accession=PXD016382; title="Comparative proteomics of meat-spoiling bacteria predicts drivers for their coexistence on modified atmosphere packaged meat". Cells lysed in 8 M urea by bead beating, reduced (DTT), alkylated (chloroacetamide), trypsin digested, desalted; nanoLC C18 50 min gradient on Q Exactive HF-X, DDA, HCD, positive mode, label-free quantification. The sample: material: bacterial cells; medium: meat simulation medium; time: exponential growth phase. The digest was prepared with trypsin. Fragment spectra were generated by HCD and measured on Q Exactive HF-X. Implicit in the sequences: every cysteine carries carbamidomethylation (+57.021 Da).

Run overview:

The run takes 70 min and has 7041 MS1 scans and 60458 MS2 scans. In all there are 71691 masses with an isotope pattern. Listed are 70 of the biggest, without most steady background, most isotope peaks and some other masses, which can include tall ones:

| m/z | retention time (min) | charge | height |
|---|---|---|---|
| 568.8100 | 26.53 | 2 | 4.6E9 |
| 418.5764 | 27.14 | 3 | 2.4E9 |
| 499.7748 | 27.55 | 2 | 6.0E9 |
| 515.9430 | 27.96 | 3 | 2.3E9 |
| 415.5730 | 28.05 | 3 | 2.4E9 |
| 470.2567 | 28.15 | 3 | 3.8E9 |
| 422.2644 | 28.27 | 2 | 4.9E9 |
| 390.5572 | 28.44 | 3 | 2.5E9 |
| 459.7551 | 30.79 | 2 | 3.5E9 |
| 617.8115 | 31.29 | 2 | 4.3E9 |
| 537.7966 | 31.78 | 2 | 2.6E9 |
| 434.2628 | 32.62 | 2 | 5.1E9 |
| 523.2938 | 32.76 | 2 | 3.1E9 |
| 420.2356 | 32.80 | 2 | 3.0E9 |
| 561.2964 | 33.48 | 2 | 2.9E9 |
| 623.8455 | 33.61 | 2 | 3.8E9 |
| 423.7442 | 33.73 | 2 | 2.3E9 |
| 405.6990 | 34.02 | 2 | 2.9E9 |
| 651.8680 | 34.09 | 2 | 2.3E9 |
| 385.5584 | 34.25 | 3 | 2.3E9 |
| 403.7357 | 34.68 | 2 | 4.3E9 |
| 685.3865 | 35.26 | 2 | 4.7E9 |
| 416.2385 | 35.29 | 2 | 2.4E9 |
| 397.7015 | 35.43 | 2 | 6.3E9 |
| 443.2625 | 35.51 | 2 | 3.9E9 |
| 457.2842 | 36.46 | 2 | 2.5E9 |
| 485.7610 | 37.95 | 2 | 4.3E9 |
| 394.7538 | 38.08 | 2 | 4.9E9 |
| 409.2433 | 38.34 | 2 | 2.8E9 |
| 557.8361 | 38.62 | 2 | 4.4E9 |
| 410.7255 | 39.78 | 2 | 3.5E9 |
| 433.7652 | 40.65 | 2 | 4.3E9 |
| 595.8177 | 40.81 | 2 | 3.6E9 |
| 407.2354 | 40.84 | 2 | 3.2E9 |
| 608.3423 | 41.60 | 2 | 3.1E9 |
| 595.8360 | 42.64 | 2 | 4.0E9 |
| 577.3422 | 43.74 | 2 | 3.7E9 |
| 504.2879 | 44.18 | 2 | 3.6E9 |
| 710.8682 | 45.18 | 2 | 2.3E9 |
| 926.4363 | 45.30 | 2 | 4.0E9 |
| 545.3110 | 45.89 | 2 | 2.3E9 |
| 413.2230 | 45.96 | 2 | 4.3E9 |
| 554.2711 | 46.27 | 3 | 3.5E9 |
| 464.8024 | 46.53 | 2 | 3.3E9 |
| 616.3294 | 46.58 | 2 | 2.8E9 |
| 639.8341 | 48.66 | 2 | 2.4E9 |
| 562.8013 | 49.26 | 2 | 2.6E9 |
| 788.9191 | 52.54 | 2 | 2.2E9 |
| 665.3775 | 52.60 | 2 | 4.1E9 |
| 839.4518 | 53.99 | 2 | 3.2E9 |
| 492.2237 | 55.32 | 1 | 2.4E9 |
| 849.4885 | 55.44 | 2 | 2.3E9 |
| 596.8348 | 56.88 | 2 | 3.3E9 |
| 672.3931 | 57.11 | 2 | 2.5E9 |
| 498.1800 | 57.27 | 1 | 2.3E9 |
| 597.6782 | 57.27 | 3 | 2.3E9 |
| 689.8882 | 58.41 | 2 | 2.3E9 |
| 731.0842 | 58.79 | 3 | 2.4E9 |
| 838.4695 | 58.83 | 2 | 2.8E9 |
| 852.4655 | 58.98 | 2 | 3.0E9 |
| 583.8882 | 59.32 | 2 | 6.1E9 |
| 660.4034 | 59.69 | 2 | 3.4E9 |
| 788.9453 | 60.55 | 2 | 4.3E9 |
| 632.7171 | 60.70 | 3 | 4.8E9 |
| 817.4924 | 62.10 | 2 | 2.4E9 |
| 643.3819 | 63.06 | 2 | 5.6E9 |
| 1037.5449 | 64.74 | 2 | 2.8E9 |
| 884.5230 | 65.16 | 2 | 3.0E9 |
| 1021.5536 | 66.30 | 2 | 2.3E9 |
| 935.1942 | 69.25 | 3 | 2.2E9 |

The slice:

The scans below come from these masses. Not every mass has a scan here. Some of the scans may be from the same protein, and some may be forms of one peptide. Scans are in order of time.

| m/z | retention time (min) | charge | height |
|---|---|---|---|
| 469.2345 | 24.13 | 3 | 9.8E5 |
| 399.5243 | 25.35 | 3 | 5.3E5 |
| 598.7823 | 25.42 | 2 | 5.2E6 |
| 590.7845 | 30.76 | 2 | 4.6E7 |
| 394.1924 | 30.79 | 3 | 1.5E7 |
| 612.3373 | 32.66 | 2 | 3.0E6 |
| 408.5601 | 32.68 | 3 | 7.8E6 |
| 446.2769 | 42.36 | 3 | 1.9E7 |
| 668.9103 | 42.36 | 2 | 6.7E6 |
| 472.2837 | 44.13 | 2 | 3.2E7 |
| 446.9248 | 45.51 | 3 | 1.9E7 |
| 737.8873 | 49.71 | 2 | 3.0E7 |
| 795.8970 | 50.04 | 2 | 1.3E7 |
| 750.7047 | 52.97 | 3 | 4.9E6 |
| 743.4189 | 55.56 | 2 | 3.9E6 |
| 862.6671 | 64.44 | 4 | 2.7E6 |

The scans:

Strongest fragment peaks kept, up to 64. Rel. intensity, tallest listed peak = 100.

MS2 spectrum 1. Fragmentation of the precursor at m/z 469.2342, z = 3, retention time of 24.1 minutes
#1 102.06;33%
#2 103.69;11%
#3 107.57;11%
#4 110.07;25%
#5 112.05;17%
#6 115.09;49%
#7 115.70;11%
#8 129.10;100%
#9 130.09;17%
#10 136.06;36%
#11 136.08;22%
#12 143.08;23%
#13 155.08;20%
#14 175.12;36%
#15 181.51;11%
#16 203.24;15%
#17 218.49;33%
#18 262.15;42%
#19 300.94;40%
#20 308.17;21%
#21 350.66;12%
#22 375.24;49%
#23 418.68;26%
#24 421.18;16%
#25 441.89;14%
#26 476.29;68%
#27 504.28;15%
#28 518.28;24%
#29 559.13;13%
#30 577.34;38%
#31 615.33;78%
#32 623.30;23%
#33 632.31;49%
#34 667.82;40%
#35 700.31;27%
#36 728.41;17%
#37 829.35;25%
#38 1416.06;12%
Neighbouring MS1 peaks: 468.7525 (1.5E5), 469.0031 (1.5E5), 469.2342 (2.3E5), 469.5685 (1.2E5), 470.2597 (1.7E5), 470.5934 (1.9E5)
Peptide: AAGRNDDETTLSR
Confidence in the match: very strong, 99%
Annotation: y1 (175.12), y2 (262.15), y3 (375.24), y4 (476.29), y5 (577.34), y11++ (632.31), y12++ (667.82), b2 (143.08), b7 (700.31), b7++ (350.66), b8 (829.35), y11-H2O++ (623.30), a2 (115.09), immonium E (102.06)

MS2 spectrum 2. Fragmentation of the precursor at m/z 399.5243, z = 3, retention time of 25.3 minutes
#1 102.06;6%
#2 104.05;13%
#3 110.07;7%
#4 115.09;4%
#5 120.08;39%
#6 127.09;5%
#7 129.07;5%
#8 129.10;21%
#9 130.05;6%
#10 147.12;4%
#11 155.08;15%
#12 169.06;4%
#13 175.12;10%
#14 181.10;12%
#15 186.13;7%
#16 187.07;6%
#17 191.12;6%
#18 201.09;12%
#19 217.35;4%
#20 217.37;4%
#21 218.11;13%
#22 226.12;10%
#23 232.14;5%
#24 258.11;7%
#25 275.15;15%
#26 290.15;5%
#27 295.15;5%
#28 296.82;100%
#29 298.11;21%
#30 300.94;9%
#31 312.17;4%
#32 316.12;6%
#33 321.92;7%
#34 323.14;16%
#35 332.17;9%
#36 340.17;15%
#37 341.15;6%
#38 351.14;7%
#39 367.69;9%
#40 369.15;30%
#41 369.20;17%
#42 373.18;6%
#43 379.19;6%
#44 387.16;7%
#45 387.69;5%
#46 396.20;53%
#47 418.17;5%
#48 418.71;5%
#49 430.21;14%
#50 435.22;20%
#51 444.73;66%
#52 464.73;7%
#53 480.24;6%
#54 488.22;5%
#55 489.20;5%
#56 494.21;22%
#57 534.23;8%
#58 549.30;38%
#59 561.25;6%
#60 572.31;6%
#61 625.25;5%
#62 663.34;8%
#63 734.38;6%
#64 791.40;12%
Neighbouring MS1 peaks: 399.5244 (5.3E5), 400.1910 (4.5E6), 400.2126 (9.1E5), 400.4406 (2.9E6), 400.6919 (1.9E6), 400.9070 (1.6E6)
Peptide: GKIGSEMGM[+15.9949]DR
Confidence in the match: strong, 90%
Annotation: y1 (175.12), y2 (290.15), y4 (494.21), y5 (625.25), b2 (186.13), b6 (572.31), y4-CH4SO (430.21), immonium E (102.06), immonium M (104.05)

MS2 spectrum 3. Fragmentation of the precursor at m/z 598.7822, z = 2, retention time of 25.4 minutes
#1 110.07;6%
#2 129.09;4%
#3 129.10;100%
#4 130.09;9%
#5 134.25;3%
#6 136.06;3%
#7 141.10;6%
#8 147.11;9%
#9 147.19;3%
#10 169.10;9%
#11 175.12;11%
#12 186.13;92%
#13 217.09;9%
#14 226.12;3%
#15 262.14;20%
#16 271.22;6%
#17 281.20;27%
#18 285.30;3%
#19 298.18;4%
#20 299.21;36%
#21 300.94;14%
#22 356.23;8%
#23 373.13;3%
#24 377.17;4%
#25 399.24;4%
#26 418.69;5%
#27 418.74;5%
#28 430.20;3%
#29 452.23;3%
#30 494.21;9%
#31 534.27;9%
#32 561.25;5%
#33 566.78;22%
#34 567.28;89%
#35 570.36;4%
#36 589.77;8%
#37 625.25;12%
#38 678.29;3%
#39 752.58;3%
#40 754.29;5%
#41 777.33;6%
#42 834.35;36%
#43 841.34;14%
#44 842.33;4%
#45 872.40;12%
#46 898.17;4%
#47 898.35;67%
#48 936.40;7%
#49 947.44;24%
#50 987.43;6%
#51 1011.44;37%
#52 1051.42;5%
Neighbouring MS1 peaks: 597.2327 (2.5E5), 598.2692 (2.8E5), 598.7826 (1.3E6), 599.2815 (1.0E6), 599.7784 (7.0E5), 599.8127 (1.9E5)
The same neutral mass as scan 2, at another charge and at about the same time. Recurring here: scan 2's b2, y1, y4 and y5.
Peptide: GKIGSEMGM[+15.9949]DR
Confidence in the match: strong, 95%
Annotation: y1 (175.12), y4 (494.21), y5 (625.25), y6 (754.29), y7 (841.34), y8 (898.35), y9 (1011.44), b2 (186.13), b3 (299.21), b4 (356.23), y5-CH4SO (561.25), y7-CH4SO (777.33), y8-CH4SO (834.35), y9-CH4SO (947.44), b2-NH3 (169.10), b3-H2O (281.20), a3 (271.22), precursor-CH4SO++ (566.78), precursor-H2O++ (589.77)

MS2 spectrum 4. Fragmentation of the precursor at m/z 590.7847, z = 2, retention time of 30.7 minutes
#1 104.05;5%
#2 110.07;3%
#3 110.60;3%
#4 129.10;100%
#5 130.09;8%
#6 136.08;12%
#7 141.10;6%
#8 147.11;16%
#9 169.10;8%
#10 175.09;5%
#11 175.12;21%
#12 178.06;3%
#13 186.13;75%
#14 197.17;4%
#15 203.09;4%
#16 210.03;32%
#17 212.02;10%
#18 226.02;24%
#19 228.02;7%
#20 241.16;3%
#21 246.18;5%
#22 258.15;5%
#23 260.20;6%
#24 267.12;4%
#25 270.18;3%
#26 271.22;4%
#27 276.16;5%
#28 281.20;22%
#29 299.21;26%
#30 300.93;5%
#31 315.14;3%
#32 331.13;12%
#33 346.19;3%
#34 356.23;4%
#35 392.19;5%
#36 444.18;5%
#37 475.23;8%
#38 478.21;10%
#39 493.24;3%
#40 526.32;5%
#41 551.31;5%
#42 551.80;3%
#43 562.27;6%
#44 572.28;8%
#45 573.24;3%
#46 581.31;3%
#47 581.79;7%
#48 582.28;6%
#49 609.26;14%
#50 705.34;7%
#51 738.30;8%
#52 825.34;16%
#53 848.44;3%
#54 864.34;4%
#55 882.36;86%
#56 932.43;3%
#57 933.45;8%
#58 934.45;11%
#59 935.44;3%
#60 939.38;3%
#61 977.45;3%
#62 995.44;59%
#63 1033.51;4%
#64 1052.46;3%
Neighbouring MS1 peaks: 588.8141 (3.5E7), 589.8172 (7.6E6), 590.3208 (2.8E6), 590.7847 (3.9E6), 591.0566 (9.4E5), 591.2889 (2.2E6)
Relative to scan 3, the neutral mass is about 15.99 Da lighter. The peaks in common include that scan's b2, b3, b4 and y1. Moved by the same mass: scan 3's y4 to 478.21, y5 to 609.26, y6 to 738.30, y7 to 825.34, y8 to 882.36.
Peptide: GKIGSEMGMDR
Confidence in the match: very strong, 99%
Annotation: y1 (175.12), y4 (478.21), y5 (609.26), y6 (738.30), y7 (825.34), y8 (882.36), y9 (995.44), y10++ (562.27), b2 (186.13), b3 (299.21), b4 (356.23), b2-NH3 (169.10), b3-H2O (281.20), a3 (271.22), int(IGS) (258.15), immonium M (104.05)

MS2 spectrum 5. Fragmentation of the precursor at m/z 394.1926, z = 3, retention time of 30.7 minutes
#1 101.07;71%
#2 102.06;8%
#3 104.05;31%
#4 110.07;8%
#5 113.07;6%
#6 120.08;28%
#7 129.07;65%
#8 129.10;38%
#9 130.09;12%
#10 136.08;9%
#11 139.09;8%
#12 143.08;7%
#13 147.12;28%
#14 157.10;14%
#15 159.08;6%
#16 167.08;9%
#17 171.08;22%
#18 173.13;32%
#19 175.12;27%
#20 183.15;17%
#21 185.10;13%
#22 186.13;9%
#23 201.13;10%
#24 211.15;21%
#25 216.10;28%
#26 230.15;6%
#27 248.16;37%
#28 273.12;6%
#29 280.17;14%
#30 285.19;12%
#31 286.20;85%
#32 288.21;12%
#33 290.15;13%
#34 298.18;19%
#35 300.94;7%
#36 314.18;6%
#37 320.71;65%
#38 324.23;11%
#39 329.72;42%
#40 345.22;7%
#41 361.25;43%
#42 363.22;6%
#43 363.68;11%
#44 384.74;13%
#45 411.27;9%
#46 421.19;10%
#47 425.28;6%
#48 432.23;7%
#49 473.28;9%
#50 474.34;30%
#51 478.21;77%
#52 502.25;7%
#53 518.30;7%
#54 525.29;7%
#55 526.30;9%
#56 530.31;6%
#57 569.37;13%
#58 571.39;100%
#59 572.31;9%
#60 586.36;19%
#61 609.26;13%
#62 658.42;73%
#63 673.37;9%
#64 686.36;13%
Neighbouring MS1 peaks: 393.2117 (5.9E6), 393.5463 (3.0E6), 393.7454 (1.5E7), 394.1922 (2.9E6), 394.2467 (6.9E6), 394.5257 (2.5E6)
Same neutral mass as scan 4, at another charge and at about the same time. The peaks in common include that scan's b2, y1, y4 and y5.
Peptide: GKIGSEMGMDR
Confidence in the match: strong, 90%
Annotation: y1 (175.12), y2 (290.15), y3 (421.19), y4 (478.21), y5 (609.26), b2 (186.13), b6 (572.31), y2-NH3 (273.12), immonium E (102.06), immonium M (104.05)

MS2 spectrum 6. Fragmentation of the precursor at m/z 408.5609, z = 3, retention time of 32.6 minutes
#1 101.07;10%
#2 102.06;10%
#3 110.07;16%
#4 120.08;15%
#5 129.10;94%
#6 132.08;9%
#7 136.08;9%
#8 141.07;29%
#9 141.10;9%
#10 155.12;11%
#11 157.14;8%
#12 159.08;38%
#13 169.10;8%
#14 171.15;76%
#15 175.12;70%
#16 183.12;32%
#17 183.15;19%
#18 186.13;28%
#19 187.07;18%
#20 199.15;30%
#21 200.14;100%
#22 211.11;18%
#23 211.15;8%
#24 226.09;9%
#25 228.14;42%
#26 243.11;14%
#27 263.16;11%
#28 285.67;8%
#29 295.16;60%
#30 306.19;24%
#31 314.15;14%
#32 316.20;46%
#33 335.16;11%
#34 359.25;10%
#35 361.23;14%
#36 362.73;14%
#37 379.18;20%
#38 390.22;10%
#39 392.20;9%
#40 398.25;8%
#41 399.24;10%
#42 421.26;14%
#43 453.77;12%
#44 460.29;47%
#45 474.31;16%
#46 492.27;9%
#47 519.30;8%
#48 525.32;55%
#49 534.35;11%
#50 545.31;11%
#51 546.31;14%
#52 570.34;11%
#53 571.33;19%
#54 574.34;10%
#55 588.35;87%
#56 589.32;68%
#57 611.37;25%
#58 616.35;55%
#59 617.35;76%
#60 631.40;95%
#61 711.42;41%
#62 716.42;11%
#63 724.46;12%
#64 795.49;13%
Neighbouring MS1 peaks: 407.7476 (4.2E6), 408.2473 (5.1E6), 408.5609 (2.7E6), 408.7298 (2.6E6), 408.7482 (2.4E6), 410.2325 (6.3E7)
Peptide: GENQAIHIVSR
Confidence in the match: very strong, 99%
Annotation: y1 (175.12), y4 (474.31), y5 (611.37), y5++ (306.19), y6 (724.46), y6++ (362.73), y7 (795.49), y7++ (398.25), y9++ (519.30), b2 (187.07), y8-NH3++ (453.77), a2 (159.08), immonium Q (101.07), immonium E (102.06), immonium H (110.07)

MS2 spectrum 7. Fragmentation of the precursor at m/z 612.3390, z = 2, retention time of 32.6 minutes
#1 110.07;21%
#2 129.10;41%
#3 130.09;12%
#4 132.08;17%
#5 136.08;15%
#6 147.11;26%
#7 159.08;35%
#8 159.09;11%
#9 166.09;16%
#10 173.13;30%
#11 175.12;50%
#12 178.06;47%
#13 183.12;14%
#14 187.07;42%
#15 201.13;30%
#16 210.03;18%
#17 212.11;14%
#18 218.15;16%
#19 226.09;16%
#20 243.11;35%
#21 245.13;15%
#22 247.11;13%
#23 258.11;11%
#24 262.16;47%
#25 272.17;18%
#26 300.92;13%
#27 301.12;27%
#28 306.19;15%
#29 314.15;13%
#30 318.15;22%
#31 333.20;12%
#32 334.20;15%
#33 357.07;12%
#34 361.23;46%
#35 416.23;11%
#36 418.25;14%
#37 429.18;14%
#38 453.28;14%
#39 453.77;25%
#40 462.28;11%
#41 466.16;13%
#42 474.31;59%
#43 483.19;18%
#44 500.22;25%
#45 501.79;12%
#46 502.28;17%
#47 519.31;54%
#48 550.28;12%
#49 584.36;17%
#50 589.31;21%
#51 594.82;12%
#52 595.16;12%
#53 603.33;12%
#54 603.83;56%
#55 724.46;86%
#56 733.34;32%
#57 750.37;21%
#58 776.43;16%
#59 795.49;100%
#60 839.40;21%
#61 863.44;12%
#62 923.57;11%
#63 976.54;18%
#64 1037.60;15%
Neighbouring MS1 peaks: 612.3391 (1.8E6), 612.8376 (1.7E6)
The same neutral mass as scan 6, at another charge and at about the same time. The peaks in common include that scan's b2, y1, y4, y5++, y6, y7 and y9++.
Peptide: GENQAIHIVSR
Confidence in the match: very strong, 99%
Annotation: y1 (175.12), y2 (262.16), y3 (361.23), y4 (474.31), y5++ (306.19), y6 (724.46), y7 (795.49), y8 (923.57), y8++ (462.28), y9 (1037.60), y9++ (519.31), b2 (187.07), b3 (301.12), b4 (429.18), b5 (500.22), b7 (750.37), b8 (863.44), y2-NH3 (245.13), y8-H2O++ (453.28), y8-NH3++ (453.77), b5-NH3 (483.19), b7-NH3 (733.34), a2 (159.08), precursor-H2O++ (603.33), precursor-NH3++ (603.83), int(NQ) (243.11), int(NQA) (314.15), immonium H (110.07)

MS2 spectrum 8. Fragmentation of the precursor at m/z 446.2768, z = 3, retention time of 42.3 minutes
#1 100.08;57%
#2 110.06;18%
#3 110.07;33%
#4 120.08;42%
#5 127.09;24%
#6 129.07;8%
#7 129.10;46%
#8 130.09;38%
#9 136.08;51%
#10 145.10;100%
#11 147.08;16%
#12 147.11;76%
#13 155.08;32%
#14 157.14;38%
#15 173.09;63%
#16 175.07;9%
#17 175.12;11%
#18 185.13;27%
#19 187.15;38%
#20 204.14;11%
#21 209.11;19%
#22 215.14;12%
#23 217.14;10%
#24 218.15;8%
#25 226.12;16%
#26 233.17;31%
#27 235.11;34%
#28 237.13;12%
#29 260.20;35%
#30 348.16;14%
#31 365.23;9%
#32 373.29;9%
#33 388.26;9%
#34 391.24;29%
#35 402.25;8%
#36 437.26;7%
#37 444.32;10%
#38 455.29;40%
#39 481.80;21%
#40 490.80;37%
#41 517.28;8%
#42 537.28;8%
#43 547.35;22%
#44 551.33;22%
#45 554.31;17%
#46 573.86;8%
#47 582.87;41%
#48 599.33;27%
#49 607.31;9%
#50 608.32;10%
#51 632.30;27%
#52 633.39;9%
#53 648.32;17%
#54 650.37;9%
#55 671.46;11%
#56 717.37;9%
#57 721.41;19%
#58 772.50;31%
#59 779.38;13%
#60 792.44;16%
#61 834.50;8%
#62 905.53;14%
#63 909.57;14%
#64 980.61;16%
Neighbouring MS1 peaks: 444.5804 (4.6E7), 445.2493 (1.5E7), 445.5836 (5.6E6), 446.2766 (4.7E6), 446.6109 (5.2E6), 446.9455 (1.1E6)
Peptide: ATAIAHTNIALIK
Confidence in the match: very strong, 99%
Annotation: y1 (147.11), y2 (260.20), y3 (373.29), y3++ (187.15), y4 (444.32), y6 (671.46), y7 (772.50), y8 (909.57), y8++ (455.29), y9 (980.61), y9++ (490.80), y10++ (547.35), y11++ (582.87), y12++ (633.39), b2 (173.09), y1-H2O (129.10), y1-NH3 (130.09), y9-H2O++ (481.80), y11-H2O++ (573.86), b2-H2O (155.08), b3-H2O (226.12), a2 (145.10), int(AI-CO) (157.14), int(AI) (185.13), int(AH) (209.11), immonium H (110.07)

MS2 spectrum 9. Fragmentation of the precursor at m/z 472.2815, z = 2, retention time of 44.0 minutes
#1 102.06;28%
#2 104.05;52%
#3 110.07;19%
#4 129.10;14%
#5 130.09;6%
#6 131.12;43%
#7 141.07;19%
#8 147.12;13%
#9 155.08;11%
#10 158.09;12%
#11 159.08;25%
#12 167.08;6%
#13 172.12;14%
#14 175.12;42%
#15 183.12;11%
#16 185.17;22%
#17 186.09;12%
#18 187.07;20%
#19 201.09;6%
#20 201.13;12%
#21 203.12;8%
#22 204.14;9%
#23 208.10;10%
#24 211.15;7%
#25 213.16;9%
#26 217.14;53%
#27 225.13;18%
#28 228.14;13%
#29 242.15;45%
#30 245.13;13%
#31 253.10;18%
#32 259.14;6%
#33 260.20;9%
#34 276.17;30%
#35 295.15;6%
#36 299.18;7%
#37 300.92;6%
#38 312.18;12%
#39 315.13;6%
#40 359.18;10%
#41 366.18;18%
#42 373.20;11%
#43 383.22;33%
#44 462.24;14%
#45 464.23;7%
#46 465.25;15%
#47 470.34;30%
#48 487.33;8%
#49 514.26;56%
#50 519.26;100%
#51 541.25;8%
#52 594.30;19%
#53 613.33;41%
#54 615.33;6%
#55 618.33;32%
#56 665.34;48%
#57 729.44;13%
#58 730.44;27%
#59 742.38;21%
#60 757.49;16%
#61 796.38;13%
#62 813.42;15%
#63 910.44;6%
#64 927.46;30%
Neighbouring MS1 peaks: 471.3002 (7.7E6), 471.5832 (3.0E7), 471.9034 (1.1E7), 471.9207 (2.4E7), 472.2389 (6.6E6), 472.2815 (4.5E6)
Peptide: GESSIPLIK
Confidence in the match: strong, 90%
Annotation: y1 (147.12), y2 (260.20), y4 (470.34), y7 (757.49), b2 (187.07), y1-H2O (129.10), y1-NH3 (130.09), a2 (159.08), immonium E (102.06)
Probable co-eluting peptide: HDIVEAMVGGETR (3+), giving y1 (175.12), b2 (253.10), y2 (276.17), b3 (366.18), y4 (462.24), b4 (465.25), y5 (519.26), b5 (594.30), y6 (618.33), b6 (665.34), b7 (796.38)

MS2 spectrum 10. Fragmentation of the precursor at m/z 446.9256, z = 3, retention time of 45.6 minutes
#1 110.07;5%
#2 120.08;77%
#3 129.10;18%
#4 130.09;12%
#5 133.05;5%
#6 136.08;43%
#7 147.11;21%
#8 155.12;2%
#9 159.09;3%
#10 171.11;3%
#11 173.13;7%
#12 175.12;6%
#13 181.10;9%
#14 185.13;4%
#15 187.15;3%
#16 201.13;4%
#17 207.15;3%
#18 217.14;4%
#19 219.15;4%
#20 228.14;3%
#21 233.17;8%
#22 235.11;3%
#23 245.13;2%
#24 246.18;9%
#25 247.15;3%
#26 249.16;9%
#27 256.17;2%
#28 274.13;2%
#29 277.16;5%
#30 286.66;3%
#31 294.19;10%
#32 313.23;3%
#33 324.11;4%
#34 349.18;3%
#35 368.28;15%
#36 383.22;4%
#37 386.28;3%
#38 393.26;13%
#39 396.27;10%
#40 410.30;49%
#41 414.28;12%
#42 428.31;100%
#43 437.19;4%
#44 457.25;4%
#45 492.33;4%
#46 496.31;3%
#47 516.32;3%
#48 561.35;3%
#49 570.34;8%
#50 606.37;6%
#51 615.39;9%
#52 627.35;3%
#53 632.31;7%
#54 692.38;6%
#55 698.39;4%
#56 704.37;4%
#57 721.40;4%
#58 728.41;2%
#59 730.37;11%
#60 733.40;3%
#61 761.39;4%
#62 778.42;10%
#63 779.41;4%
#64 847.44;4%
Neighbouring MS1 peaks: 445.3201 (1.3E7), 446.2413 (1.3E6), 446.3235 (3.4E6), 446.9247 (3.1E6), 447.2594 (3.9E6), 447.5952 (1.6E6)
Peptide: KIATFGDNVFVK
Confidence in the match: very strong, 99%
Annotation: y1 (147.11), y2 (246.18), y3 (393.26), y4 (492.33), y5 (606.37), y6 (721.40), y7 (778.42), b3 (313.23), b4 (414.28), b5 (561.35), b7 (733.40), b8 (847.44), y1-H2O (129.10), y1-NH3 (130.09), y6-NH3 (704.37), y7-NH3 (761.39), b4-H2O (396.27), a4 (386.28), immonium F (120.08)

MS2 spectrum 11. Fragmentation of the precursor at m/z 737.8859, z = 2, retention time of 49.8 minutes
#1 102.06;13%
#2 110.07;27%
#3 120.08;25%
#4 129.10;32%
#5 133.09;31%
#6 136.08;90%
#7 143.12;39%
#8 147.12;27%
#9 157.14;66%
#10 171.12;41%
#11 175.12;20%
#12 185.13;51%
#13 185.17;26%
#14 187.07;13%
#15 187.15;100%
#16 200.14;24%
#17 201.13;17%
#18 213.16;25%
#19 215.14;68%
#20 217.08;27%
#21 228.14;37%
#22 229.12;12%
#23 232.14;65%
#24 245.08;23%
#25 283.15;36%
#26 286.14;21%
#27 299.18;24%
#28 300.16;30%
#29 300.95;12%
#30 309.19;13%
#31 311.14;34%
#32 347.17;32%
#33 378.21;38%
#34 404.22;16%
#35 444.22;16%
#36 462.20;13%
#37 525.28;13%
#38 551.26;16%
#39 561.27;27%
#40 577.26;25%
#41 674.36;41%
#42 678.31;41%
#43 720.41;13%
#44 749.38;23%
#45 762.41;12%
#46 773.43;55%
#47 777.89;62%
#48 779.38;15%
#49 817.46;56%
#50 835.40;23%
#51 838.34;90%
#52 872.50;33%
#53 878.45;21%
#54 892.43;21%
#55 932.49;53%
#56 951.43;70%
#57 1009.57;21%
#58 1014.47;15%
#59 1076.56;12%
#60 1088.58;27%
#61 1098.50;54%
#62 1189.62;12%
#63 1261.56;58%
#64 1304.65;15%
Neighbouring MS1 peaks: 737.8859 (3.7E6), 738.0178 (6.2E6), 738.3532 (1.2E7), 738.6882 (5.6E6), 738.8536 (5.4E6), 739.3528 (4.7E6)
Peptide: VADTGVDPTELMVK
Confidence in the match: strong, 90%
Annotation: y1 (147.12), y6 (720.41), y7 (817.46), y8 (932.49), y10 (1088.58), y11 (1189.62), y12 (1304.65), b2 (171.12), b3 (286.14), b5 (444.22), y1-H2O (129.10), a2 (143.12), immonium E (102.06)
Probable co-eluting peptide: LGEHNIDVLEGNEQFINAAK (3+), giving b3 (300.16), b5 (551.26), b7 (779.38), b8 (878.45)

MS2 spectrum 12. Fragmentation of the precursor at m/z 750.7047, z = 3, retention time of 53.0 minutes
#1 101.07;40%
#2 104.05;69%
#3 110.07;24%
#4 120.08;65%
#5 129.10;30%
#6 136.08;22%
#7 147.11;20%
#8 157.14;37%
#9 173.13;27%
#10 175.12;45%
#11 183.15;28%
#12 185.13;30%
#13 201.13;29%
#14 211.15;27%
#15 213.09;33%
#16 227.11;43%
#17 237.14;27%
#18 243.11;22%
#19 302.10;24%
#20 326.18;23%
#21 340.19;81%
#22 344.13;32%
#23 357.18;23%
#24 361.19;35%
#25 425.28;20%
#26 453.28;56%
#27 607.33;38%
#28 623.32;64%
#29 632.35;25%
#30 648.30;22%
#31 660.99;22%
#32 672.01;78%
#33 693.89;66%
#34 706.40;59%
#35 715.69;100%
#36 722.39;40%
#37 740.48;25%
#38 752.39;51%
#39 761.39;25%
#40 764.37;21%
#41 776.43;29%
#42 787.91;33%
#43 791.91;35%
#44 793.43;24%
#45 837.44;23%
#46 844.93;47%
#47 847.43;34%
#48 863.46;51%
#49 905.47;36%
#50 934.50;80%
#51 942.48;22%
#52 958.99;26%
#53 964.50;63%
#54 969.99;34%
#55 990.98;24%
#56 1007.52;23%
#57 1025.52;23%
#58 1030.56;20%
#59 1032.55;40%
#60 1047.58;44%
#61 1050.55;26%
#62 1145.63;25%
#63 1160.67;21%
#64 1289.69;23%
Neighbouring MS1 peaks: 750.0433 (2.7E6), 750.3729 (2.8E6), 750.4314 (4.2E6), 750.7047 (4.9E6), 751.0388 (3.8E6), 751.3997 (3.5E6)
Peptide: not identified

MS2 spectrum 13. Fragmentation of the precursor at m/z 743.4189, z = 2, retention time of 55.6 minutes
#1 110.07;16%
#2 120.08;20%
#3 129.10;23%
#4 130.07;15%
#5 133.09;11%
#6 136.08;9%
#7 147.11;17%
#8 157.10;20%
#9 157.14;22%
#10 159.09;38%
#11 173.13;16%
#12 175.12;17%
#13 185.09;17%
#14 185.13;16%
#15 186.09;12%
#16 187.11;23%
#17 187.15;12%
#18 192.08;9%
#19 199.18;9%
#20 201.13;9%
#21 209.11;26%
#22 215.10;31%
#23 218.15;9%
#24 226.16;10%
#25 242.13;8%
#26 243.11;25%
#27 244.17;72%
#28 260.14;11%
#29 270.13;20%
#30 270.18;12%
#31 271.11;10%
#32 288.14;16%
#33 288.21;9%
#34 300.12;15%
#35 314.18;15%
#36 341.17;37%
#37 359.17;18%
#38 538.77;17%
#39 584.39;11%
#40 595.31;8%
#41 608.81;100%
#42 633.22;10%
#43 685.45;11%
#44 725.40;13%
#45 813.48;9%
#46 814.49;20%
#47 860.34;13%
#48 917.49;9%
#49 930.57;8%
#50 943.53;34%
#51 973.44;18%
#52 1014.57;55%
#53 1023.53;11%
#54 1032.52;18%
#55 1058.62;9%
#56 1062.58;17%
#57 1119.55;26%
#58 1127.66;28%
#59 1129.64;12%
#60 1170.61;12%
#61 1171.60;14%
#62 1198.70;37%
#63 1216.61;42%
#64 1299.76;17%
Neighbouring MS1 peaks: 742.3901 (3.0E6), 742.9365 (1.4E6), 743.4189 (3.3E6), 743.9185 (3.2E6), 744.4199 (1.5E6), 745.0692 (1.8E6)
Peptide: WTALAEENGLLLR
Confidence in the match: very strong, 99%
Annotation: y1 (175.12), y2 (288.21), y6 (685.45), y7 (814.49), y8 (943.53), y9 (1014.57), y10 (1127.66), y11 (1198.70), y12 (1299.76), b2 (288.14), b3 (359.17), b2-H2O (270.13), b3-H2O (341.17), a2 (260.14), immonium W (159.09)

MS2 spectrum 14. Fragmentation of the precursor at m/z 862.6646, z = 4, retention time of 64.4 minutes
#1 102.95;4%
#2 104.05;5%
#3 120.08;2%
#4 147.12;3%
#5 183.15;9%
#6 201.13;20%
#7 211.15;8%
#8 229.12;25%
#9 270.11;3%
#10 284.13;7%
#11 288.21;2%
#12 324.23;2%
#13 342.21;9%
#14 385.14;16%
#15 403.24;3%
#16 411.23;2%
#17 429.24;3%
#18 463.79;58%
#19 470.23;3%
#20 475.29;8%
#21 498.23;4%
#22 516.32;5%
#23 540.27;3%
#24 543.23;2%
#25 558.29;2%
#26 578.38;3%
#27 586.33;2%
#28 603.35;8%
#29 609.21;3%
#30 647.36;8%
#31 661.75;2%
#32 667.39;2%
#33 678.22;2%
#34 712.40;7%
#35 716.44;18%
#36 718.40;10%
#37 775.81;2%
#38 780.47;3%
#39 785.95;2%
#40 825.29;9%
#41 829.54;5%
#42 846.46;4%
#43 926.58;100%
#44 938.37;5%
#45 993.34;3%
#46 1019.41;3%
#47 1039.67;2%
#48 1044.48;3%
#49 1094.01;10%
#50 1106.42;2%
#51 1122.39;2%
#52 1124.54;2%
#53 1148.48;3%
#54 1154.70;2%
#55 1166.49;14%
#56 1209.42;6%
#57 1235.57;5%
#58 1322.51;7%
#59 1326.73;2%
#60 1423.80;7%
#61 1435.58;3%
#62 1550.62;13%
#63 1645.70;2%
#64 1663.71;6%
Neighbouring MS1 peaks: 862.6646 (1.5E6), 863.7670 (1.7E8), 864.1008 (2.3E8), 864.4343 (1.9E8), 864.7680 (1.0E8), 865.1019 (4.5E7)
Peptide: LTLIHPFTDEEMSFHCEVPADMQAMLDRL with an M+1 precursor
Confidence in the match: strong, 90%
Annotation: y2 (288.21), y3 (403.24), y4 (516.32), y5 (647.36), y6 (718.40), y7 (846.46), b5 (578.38), b17++ (1044.48), b18++ (1094.01), b21++ (1235.57), immonium M (104.05), immonium F (120.08)

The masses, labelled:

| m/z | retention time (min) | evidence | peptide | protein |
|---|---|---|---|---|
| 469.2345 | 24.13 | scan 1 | AAGRNDDETTLSR | mvd |
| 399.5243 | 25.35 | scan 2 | GKIGSEMGM[+15.9949]DR | pyrH |
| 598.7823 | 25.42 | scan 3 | GKIGSEMGM[+15.9949]DR | pyrH |
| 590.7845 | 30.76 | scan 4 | GKIGSEMGMDR | pyrH |
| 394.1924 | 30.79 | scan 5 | GKIGSEMGMDR | pyrH |
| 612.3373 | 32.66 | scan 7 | GENQAIHIVSR | yjbO |
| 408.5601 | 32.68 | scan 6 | GENQAIHIVSR | yjbO |
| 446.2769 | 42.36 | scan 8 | ATAIAHTNIALIK | mvd |
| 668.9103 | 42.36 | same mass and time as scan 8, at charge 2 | ATAIAHTNIALIK | mvd |
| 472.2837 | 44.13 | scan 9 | GESSIPLIK | Putative transaldolase (A0A2X0QHE5) |
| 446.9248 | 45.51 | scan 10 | KIATFGDNVFVK | Putative transaldolase (A0A2X0QHE5) |
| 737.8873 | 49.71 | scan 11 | VADTGVDPTELMVK | Putative transaldolase (A0A2X0QHE5) |
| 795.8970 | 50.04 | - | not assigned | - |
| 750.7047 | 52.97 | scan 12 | not assigned | - |
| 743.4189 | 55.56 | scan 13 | WTALAEENGLLLR | yjbO |
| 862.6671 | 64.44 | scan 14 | LTLIHPFTDEEMSFHCEVPADMQAMLDRL with an M+1 precursor | yjbO |

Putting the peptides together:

- Scans 1 and 8: 2 peptides of diphosphomevalonate decarboxylase (mvd, A0A2X0QLN4). These scans cover residues 3-15 and 116-128 of its 322 residues.
- Scans 6, 7, 13 and 14: 3 peptides of Pseudouridine synthase (yjbO, A0A2X0QQA0). These scans cover residues 5-17, 122-132 and 265-293 of its 293 residues.
- Scans 9, 10 and 11: 3 peptides of Putative transaldolase (BTBSAS_120033, A0A2X0QHE5). These scans cover residues 78-89, 97-105 and 147-160 of its 235 residues.